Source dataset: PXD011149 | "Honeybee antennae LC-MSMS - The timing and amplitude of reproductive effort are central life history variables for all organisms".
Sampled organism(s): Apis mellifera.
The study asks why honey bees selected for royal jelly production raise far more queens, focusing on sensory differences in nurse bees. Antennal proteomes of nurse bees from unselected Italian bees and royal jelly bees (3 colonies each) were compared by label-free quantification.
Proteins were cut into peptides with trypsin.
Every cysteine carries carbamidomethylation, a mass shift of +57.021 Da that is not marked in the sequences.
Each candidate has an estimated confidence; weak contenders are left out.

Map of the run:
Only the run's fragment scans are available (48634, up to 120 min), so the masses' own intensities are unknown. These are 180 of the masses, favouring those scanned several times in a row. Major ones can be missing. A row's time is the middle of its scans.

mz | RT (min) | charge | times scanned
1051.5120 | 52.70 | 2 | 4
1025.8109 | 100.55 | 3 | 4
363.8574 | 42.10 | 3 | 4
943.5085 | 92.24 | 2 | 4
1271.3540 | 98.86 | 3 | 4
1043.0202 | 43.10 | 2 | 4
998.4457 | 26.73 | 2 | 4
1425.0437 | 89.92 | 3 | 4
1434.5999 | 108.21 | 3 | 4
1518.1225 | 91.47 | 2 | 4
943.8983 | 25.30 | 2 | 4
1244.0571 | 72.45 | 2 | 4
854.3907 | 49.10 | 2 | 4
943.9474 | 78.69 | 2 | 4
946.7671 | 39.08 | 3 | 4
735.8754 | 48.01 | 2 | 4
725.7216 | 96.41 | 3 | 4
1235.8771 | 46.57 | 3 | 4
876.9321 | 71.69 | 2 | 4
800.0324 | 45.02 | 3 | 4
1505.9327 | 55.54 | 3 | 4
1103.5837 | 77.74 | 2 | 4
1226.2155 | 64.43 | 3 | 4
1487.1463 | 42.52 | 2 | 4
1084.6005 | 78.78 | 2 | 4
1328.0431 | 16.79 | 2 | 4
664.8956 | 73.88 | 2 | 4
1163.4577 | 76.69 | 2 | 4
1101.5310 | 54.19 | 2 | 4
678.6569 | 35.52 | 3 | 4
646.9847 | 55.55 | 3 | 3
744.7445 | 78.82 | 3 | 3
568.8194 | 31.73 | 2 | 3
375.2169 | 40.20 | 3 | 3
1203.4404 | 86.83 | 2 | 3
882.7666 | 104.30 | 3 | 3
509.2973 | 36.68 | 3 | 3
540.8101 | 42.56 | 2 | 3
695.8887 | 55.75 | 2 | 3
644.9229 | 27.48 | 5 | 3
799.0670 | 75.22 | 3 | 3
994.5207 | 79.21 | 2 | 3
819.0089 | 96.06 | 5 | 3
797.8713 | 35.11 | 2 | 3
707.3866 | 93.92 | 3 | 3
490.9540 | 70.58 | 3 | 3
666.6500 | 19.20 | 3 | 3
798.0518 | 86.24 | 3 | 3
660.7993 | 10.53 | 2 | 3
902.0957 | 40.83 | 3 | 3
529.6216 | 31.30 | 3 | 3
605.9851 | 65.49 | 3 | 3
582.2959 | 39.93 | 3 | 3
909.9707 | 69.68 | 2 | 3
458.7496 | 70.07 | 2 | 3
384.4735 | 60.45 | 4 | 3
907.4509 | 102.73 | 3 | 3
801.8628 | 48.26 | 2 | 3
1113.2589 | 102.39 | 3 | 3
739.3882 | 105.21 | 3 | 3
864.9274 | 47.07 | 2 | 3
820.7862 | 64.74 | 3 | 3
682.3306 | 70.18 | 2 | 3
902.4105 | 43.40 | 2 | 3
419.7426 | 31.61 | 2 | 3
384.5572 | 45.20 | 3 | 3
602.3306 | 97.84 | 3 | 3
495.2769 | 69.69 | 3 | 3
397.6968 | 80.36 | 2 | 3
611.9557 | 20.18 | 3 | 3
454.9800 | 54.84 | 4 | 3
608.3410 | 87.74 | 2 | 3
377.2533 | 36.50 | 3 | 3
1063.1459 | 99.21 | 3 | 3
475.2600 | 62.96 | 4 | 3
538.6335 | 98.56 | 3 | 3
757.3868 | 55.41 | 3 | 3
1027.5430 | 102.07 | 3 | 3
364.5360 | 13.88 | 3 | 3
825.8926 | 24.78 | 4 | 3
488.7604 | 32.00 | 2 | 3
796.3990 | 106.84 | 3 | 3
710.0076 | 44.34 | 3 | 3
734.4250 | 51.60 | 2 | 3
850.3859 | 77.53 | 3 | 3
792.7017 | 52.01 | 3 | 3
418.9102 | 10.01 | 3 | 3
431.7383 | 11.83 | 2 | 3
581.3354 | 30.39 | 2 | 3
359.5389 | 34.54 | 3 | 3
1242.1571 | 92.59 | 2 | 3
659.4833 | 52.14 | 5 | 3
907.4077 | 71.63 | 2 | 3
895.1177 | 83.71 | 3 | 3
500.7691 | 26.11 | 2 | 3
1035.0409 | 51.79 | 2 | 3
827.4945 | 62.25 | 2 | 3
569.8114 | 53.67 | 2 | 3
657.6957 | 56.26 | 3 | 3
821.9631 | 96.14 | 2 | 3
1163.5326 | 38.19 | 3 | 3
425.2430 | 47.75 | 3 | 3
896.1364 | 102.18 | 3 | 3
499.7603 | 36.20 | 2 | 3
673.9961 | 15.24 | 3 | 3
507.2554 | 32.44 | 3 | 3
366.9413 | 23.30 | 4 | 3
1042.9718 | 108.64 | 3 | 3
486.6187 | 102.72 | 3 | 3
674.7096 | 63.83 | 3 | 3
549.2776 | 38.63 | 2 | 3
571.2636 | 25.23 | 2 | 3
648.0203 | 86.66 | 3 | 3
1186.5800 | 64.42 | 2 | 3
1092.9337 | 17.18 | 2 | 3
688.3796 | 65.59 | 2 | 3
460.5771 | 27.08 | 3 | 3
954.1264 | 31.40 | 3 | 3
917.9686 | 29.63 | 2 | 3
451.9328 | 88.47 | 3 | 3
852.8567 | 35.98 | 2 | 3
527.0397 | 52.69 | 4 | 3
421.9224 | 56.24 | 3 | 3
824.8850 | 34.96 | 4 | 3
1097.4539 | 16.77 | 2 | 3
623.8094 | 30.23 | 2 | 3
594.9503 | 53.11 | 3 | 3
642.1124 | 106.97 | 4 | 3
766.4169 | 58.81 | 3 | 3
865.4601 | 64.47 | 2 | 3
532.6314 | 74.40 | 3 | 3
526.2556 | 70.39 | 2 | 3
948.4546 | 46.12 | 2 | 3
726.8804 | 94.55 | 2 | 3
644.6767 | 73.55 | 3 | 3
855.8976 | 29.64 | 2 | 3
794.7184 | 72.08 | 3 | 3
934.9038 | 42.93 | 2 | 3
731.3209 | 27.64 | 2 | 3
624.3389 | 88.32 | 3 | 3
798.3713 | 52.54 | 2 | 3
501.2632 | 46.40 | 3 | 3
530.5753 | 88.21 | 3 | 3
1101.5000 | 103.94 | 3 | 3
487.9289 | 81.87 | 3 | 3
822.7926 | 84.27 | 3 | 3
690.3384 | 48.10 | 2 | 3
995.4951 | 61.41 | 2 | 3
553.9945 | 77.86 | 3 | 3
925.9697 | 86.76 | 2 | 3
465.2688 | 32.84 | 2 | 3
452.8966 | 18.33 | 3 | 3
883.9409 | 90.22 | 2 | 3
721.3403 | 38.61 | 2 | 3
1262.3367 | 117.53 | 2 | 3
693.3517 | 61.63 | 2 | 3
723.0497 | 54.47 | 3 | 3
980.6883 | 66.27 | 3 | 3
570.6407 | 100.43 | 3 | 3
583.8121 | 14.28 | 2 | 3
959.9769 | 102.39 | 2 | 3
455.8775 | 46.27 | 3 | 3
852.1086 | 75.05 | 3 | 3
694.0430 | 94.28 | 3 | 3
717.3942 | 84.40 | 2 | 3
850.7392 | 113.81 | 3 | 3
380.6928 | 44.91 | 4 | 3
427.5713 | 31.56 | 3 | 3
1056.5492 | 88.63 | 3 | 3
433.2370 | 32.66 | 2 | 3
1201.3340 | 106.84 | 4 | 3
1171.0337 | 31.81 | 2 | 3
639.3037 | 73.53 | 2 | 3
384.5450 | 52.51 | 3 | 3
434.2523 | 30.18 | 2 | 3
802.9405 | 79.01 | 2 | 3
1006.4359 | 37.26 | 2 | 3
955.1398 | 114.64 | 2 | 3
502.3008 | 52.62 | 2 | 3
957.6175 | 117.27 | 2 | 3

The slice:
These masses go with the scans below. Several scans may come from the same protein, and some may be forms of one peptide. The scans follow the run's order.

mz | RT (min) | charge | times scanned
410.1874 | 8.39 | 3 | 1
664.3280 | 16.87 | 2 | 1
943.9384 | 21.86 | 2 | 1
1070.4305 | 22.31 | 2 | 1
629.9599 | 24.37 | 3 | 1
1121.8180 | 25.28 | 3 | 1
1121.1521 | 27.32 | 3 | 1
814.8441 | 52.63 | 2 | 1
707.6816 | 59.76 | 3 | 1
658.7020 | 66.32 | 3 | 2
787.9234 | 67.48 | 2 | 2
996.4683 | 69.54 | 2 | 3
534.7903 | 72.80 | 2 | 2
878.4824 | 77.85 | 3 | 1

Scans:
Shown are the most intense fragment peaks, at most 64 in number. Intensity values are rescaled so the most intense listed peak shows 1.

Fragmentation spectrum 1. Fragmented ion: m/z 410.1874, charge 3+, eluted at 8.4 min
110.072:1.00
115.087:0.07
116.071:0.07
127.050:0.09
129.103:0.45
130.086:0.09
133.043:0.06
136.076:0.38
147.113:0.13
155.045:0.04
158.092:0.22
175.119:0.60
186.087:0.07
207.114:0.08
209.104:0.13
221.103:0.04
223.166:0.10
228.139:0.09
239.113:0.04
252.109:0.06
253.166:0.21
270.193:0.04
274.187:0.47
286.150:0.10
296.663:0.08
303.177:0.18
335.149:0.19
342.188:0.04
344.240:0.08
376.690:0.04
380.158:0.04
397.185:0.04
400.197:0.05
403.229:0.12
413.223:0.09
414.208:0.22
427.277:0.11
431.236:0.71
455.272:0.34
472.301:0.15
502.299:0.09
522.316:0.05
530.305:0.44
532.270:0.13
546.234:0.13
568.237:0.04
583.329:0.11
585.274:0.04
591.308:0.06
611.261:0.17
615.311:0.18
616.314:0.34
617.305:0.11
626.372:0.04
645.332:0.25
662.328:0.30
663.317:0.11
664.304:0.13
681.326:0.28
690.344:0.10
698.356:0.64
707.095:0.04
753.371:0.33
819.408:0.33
Interpretation: GNSGGGHCVEVR
Conf.: very high, 99%
Annotation: {"Imm-H": 110.072, "Imm-C(cam)": 133.043, "b(2)-NH3": 155.045, "y(1)-NH3": 158.092, "y(1)": 175.119, "internal GGH": 252.109, "y(2)": 274.187, "y(6)++": 400.197, "y(3)": 403.229, "y(4)": 502.299, "y(5)": 662.328}

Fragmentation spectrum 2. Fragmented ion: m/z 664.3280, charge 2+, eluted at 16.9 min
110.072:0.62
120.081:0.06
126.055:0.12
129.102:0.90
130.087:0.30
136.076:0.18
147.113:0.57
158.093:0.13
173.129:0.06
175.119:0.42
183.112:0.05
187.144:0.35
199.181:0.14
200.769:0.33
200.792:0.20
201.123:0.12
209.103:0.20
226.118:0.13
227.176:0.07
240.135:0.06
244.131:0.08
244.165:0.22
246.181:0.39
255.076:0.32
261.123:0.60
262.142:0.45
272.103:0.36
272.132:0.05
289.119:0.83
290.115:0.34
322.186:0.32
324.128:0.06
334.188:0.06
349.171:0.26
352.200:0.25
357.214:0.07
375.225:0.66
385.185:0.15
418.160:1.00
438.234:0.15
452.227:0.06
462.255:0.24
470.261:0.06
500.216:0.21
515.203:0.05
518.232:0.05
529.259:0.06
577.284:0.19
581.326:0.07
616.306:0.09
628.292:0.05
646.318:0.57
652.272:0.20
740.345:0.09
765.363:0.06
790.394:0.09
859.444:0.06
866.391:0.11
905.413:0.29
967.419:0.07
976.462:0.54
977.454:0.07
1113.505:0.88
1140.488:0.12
Interpretation: TIHADNVDLSDK
Conf.: very high, 99%
Annotation: {"Imm-H": 110.072, "y(1)-H2O": 129.102, "y(1)-NH3": 130.087, "y(1)": 147.113, "a(2)": 187.144, "y(2)-H2O": 244.131, "y(2)": 262.142, "internal IHA": 322.186, "internal HAD": 324.128, "b(3)-H2O": 334.188, "y(3)": 349.171, "b(3)": 352.200, "y(4)": 462.255, "y(5)": 577.284, "y(7)": 790.394, "b(8)": 866.391, "y(8)": 905.413, "y(9)": 976.462, "y(10)": 1113.505}

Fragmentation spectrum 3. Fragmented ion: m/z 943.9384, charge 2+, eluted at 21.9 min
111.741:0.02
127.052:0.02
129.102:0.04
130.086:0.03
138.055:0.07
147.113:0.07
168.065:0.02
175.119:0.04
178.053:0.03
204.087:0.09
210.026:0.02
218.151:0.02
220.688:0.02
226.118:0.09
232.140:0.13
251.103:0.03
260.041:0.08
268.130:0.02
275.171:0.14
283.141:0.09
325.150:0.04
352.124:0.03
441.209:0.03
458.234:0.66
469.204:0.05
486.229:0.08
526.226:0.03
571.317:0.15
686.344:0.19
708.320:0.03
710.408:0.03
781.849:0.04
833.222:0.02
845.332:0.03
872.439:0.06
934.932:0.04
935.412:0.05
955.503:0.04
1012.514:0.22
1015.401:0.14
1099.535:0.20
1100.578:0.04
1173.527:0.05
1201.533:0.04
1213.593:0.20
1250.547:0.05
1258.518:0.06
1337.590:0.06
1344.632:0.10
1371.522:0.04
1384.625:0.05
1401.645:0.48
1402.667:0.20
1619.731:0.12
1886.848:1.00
Interpretation: GAGSNVGMNSGGGGNVLPEGR
Conf.: very high, 99%
Annotation: {"y(1)": 175.119, "y(2)": 232.140, "y(4)-NH3": 441.209, "y(4)": 458.234, "b(6)-NH3": 469.204, "b(6)": 486.229, "b(7)-NH3": 526.226, "y(5)": 571.317, "precursor-H2O++": 934.932, "precursor-NH3++": 935.412, "y(10)": 955.503, "y(11)": 1012.514, "y(12)": 1099.535, "y(13)": 1213.593, "y(14)": 1344.632, "y(15)-NH3": 1384.625, "y(15)": 1401.645}

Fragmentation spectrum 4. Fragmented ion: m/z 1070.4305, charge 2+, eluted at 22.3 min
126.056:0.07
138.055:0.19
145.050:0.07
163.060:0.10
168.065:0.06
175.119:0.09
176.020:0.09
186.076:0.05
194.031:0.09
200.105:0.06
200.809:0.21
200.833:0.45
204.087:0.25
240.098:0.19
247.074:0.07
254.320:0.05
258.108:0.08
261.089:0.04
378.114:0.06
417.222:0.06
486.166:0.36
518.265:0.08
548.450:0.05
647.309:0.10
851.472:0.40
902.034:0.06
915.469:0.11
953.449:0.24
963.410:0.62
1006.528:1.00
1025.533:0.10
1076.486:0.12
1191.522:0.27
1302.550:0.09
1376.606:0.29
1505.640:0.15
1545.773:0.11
Interpretation: EQMDMEGQDISNDETNQR
Conf.: very high, 99%
Annotation: {"y(1)": 175.119, "b(2)-H2O": 240.098, "b(2)": 258.108, "internal MDM": 378.114, "y(3)": 417.222, "b(4)-H2O": 486.166, "y(4)": 518.265, "y(5)": 647.309, "y(8)": 963.410, "y(9)": 1076.486, "y(10)": 1191.522, "y(11)-NH3": 1302.550, "y(12)": 1376.606, "y(13)": 1505.640}

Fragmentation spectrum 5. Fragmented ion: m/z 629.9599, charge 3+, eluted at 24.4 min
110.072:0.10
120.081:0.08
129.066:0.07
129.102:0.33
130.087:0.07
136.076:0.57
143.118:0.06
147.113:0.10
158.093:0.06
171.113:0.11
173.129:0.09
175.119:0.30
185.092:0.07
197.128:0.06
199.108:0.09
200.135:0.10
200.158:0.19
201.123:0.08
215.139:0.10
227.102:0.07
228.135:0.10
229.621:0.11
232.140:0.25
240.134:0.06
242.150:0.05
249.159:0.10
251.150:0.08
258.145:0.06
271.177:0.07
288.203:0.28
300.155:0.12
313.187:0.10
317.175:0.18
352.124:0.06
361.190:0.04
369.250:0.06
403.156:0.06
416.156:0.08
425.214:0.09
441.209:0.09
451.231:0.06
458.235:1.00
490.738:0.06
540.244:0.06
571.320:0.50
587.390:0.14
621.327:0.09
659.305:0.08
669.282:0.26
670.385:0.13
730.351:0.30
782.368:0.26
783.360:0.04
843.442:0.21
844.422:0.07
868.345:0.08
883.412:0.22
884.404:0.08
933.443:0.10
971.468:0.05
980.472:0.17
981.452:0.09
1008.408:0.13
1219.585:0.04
Interpretation: GAGSNVGMN[Deamidated]SGGGGNVLPEGR
Conf.: very low, 35%
Runners-up: GAGSN[Deamidated]VGMNSGGGGNVLPEGR, very low, 30%; GAGSNVGMNSGGGGN[Deamidated]VLPEGR, very low, 25%
Annotation for the first candidate: {"b(2)": 129.066, "a(3)": 158.093, "y(1)": 175.119, "y(4)++": 229.621, "y(2)": 232.140, "y(4)-NH3": 441.209, "y(4)": 458.235, "y(5)": 571.320, "y(6)": 670.385}

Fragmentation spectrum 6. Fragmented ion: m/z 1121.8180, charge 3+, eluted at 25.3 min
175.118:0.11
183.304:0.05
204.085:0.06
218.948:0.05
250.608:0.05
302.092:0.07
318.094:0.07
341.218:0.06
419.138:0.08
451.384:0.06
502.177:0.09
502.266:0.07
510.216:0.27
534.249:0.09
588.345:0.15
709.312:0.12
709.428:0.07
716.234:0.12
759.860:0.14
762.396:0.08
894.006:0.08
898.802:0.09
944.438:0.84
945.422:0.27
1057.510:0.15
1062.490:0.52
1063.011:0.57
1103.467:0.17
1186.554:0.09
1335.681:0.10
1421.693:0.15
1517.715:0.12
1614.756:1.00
Interpretation: SDDTTSTSAADDAPPGEEPPPHELPPTDEETR isolated at M+2
Conf.: high, 90%
Annotation: {"y(1)": 175.118, "b(3)": 318.094, "b(4)": 419.138, "b(5)-H2O": 502.177, "internal PPGEE": 510.216, "y(4)": 534.249, "y(9)": 1057.510, "y(19)++": 1062.490, "y(10)": 1186.554, "y(13)": 1517.715, "y(14)": 1614.756}

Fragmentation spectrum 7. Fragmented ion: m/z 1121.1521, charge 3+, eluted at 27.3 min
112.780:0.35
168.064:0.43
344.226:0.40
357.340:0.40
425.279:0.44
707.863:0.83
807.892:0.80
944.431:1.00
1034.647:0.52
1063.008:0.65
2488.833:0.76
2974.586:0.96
Interpretation: SDDTTSTSAADDAPPGEEPPPHELPPTDEETR
Conf.: low, 60%
Runners-up: none of these, low, 40%
Annotation: {"y(14)++": 807.892, "y(8)": 944.431}

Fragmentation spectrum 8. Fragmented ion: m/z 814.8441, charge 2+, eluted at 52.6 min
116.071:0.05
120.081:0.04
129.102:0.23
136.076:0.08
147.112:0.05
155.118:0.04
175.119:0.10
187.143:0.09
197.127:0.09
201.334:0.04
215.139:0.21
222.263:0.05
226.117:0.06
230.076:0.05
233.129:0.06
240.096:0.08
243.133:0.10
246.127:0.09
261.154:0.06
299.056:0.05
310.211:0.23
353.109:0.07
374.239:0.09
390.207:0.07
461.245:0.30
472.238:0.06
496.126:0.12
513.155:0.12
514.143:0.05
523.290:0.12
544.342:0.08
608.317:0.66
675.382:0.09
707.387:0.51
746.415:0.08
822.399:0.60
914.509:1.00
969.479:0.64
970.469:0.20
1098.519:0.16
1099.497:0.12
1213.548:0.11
Interpretation: EGDNDEFDVFAQSR
Conf.: very high, 99%
Annotation: {"Imm-F": 120.081, "y(1)": 175.119, "internal DN": 230.076, "y(3)": 390.207, "y(4)": 461.245, "b(5)-H2O": 513.155, "b(5)-NH3": 514.143, "y(5)": 608.317, "y(6)": 707.387, "y(7)": 822.399, "y(8)": 969.479, "y(9)": 1098.519, "y(10)": 1213.548}
Looks chimeric with: LTLEQQPAAMGILNK/2 at m/z 813.95, with y(1) 147.112, b(2) 215.139, y(2) 261.154, y(3) 374.239, y(5) 544.342, y(6) 675.382, y(9) 914.509

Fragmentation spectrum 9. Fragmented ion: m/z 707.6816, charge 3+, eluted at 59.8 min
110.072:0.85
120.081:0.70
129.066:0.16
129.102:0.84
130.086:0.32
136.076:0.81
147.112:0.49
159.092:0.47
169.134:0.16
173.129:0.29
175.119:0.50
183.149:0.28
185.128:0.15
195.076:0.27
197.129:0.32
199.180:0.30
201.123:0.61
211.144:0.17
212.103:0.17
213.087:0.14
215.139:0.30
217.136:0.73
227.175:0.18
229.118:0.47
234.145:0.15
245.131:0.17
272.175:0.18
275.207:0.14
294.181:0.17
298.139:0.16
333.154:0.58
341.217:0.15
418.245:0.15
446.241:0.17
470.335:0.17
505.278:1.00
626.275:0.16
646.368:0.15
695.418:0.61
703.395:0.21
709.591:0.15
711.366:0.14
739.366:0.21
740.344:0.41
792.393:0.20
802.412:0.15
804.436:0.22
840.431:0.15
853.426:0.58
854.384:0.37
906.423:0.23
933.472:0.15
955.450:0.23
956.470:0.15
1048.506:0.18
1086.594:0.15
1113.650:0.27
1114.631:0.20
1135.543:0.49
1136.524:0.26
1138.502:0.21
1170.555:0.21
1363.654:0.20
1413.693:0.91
Interpretation: QEADSLIDLSDETDALEKK isolated at M+1
Conf.: high, 90%
Annotation: {"y(1)-H2O": 129.102, "y(1)-NH3": 130.086, "y(1)": 147.112, "y(2)": 275.207, "b(6)-H2O": 626.275, "y(6)": 703.395, "b(7)-NH3": 740.344, "y(7)": 804.436, "b(8)-H2O": 854.384, "y(9)": 1048.506, "y(10)": 1135.543, "y(12)": 1363.654}

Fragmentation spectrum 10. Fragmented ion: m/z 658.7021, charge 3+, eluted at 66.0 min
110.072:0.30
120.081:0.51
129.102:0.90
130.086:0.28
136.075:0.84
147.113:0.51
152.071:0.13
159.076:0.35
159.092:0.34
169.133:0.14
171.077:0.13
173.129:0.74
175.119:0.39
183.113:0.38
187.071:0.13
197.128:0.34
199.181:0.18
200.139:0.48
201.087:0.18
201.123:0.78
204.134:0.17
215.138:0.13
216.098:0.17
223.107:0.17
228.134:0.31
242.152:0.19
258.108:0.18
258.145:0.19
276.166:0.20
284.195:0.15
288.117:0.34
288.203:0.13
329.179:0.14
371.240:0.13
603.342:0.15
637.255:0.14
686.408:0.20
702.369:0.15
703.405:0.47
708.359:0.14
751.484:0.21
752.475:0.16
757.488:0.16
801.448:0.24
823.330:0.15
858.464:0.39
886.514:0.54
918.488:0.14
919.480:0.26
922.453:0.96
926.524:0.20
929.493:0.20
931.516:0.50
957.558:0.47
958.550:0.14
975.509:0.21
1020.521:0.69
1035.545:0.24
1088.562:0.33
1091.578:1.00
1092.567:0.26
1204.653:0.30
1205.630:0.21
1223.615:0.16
Interpretation: ISTNLLQLATTDTGKLER
Conf.: high, 90%
Annotation: {"a(2)": 173.129, "y(1)": 175.119, "b(2)-H2O": 183.113, "b(2)": 201.123, "internal TNL": 329.179, "y(6)": 703.405, "y(8)": 919.480, "y(9)": 1020.521, "y(10)": 1091.578, "y(11)": 1204.653}

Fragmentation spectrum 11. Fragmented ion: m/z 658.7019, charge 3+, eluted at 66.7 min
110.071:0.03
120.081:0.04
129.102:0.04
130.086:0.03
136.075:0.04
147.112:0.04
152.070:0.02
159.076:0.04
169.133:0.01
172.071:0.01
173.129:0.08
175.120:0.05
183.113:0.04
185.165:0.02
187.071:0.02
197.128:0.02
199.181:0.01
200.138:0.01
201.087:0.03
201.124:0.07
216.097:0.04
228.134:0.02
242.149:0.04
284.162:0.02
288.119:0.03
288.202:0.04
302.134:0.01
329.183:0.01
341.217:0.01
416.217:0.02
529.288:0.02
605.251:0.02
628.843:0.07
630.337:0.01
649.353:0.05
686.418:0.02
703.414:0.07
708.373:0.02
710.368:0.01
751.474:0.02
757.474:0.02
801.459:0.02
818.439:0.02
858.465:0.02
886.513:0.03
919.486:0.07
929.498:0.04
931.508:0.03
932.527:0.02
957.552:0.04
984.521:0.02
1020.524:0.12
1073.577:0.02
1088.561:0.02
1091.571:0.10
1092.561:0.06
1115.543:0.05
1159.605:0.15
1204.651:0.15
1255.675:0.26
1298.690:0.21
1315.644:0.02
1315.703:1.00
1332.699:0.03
Same precursor as scan 10. Recurring here: that scan's b(2), y(1), y(6), y(8), y(9), y(10) and y(11).
Interpretation: ISTNLLQLATTDTGKLER
Conf.: very high, 99%
Annotation: {"internal TG": 159.076, "a(2)": 173.129, "y(1)": 175.120, "b(2)-H2O": 183.113, "internal NL-CO": 200.138, "b(2)": 201.124, "internal TN": 216.097, "internal NL": 228.134, "internal LQ": 242.149, "b(3)-H2O": 284.162, "internal TNL": 329.183, "internal NLL": 341.217, "b(4)": 416.217, "b(5)": 529.288, "y(6)": 703.414, "y(7)": 818.439, "y(8)": 919.486, "y(9)": 1020.524, "y(10)-H2O": 1073.577, "y(10)": 1091.571, "y(11)": 1204.651, "y(12)-NH3": 1315.703, "y(12)": 1332.699}

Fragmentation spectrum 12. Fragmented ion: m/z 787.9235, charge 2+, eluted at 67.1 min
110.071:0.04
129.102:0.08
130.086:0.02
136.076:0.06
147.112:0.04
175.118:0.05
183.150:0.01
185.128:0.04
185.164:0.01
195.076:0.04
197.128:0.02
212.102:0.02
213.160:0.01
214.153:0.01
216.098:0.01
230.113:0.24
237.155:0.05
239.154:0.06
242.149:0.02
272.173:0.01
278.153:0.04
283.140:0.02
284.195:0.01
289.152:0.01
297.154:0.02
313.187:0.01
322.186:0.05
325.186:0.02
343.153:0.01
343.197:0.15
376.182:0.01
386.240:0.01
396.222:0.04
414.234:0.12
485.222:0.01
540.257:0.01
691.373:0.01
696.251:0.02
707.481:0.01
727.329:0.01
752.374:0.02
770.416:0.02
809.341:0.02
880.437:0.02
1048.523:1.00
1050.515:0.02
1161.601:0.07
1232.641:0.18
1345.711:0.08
Interpretation: TQIAIPAQGMIEFR
Conf.: very high, 99%
Annotation: {"y(1)": 175.118, "internal IA": 185.128, "b(2)-H2O": 212.102, "internal QI-CO": 214.153, "b(2)": 230.113, "internal QI": 242.149, "internal PAQ": 297.154, "internal QIA": 313.187, "y(2)": 322.186, "b(3)-H2O": 325.186, "b(3)": 343.197, "a(4)": 386.240, "b(4)-H2O": 396.222, "b(4)": 414.234, "y(6)": 752.374, "y(7)": 880.437, "y(9)": 1048.523, "y(10)": 1161.601, "y(11)": 1232.641}

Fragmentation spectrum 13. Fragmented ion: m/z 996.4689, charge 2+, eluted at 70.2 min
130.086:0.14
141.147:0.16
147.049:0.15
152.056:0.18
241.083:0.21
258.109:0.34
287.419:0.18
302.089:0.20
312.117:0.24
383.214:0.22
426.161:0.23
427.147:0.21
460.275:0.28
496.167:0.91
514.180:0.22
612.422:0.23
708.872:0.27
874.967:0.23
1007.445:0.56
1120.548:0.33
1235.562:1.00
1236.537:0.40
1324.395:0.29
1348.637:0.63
Interpretation: QEADSLIDLSDETDALEK
Conf.: high, 90%
Annotation: {"y(1)-NH3": 130.086, "b(2)-NH3": 241.083, "b(2)": 258.109, "b(3)-NH3": 312.117, "b(4)-H2O": 426.161, "b(4)-NH3": 427.147, "y(4)": 460.275, "b(5)-NH3": 514.180, "y(9)": 1007.445, "y(10)": 1120.548, "y(11)": 1235.562, "y(12)": 1348.637}

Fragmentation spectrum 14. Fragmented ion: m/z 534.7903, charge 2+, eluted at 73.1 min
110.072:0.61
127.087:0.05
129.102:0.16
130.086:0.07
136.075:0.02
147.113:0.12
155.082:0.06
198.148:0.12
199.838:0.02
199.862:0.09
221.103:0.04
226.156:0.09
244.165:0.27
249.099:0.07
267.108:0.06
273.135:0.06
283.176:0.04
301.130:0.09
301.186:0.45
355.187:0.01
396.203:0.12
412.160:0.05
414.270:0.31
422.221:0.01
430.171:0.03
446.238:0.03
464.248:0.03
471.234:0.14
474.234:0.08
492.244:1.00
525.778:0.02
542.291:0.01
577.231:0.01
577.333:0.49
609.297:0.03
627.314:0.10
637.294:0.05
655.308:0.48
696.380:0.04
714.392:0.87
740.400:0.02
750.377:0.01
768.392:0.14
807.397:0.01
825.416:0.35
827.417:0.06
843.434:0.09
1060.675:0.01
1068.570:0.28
Interpretation: KYDFTIGPK
Conf.: low, 40%
Runners-up: none of these, low, 60%
Annotation: {"y(1)-H2O": 129.102, "y(1)-NH3": 130.086, "Imm-Y": 136.075, "y(1)": 147.113, "y(2)-H2O": 226.156, "y(2)": 244.165, "y(3)-H2O": 283.176, "y(3)": 301.186, "y(4)": 414.270, "a(5)": 627.314, "b(5)-H2O": 637.294, "b(5)": 655.308, "a(6)": 740.400, "b(6)-H2O": 750.377, "b(6)": 768.392, "b(7)-H2O": 807.397, "b(7)": 825.416, "precursor": 1068.570}

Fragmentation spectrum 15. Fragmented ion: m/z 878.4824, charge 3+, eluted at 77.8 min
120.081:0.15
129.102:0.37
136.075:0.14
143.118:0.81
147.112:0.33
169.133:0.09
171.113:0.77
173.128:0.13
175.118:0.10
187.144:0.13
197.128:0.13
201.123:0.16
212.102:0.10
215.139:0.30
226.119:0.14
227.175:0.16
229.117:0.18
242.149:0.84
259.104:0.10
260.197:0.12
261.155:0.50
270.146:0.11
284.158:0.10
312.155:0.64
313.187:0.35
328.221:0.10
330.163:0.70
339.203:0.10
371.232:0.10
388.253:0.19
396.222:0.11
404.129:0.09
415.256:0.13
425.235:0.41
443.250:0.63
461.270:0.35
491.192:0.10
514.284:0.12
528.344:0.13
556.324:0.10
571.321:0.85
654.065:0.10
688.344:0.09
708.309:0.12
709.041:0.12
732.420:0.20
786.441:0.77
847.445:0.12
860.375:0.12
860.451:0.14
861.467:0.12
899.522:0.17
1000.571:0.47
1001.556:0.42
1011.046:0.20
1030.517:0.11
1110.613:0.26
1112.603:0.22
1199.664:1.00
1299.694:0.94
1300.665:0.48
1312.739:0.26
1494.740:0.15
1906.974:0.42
Interpretation: AVAASTILAQTIGHPQNIDSALSINK
Conf.: high, 90%
Annotation: {"y(1)-H2O": 129.102, "a(2)": 143.118, "y(1)": 147.112, "b(2)": 171.113, "b(3)": 242.149, "y(2)": 261.155, "b(4)": 313.187, "internal TIL": 328.221, "internal STIL": 415.256, "y(4)": 461.270, "y(7)": 732.420, "y(8)": 847.445, "y(12)": 1299.694, "y(18)": 1906.974}

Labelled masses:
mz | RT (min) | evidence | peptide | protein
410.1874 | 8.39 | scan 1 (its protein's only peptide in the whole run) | GNSGGGHCVEVR | Uncharacterized protein LOC100578631 (A0A7M7H355) (rests on one peptide)
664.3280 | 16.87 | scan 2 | TIHADNVDLSDK | Sorting nexin (A0A7M7ML34)
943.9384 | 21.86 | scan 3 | GAGSNVGMNSGGGGNVLPEGR | Transcriptional activator protein Pur-beta isoform X1 (A0A7M7GIH1)
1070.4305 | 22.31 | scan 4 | EQMDMEGQDISNDETNQR | Pre-mRNA-processing factor 39 (A0A7M7L979)
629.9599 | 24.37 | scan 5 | GAGSNVGMN[Deamidated]SGGGGNVLPEGR (uncertain) | Transcriptional activator protein Pur-beta isoform X1 (A0A7M7GIH1)
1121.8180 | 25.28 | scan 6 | SDDTTSTSAADDAPPGEEPPPHELPPTDEETR isolated at M+2 | Pre-mRNA-processing factor 39 (A0A7M7L979)
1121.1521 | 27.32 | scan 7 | SDDTTSTSAADDAPPGEEPPPHELPPTDEETR (uncertain) | Pre-mRNA-processing factor 39 (A0A7M7L979), if the peptide is right
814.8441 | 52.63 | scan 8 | EGDNDEFDVFAQSR | TOM1-like protein 2 isoform X1 (A0A7M7G020)
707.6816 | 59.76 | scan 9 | QEADSLIDLSDETDALEKK isolated at M+1 | TOM1-like protein 2 isoform X1 (A0A7M7G020)
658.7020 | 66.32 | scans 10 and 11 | ISTNLLQLATTDTGKLER | Sorting nexin (A0A7M7ML34)
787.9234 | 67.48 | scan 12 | TQIAIPAQGMIEFR | Transcriptional activator protein Pur-beta isoform X1 (A0A7M7GIH1)
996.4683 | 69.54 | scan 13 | QEADSLIDLSDETDALEK | TOM1-like protein 2 isoform X1 (A0A7M7G020)
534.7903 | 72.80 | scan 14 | KYDFTIGPK (only a guess) | -
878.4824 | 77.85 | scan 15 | AVAASTILAQTIGHPQNIDSALSINK | TOM1-like protein 2 isoform X1 (A0A7M7G020)

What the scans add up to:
- Scans 2, 10 and 11: 2 peptides of Sorting nexin (LOC727452, A0A7M7ML34). These scans cover residues 21-32 and 251-268 of its 414 residues.
- Scans 3, 5 and 12: 2 peptides of Transcriptional activator protein Pur-beta isoform X1 (LOC726399, A0A7M7GIH1). These scans cover residues 166-179 and 264-284 of its 393 residues.
- Scans 4 and 6: 2 peptides of Pre-mRNA-processing factor 39 (LOC408850, A0A7M7L979). These scans cover residues 163-180 and 601-632 of its 1040 residues. Scan 7 may belong here too.
- Scans 8, 9, 13 and 15: 4 peptides of TOM1-like protein 2 isoform X1 (726833, A0A7M7G020). These scans cover residues 311-355 and 377-390 of its 525 residues.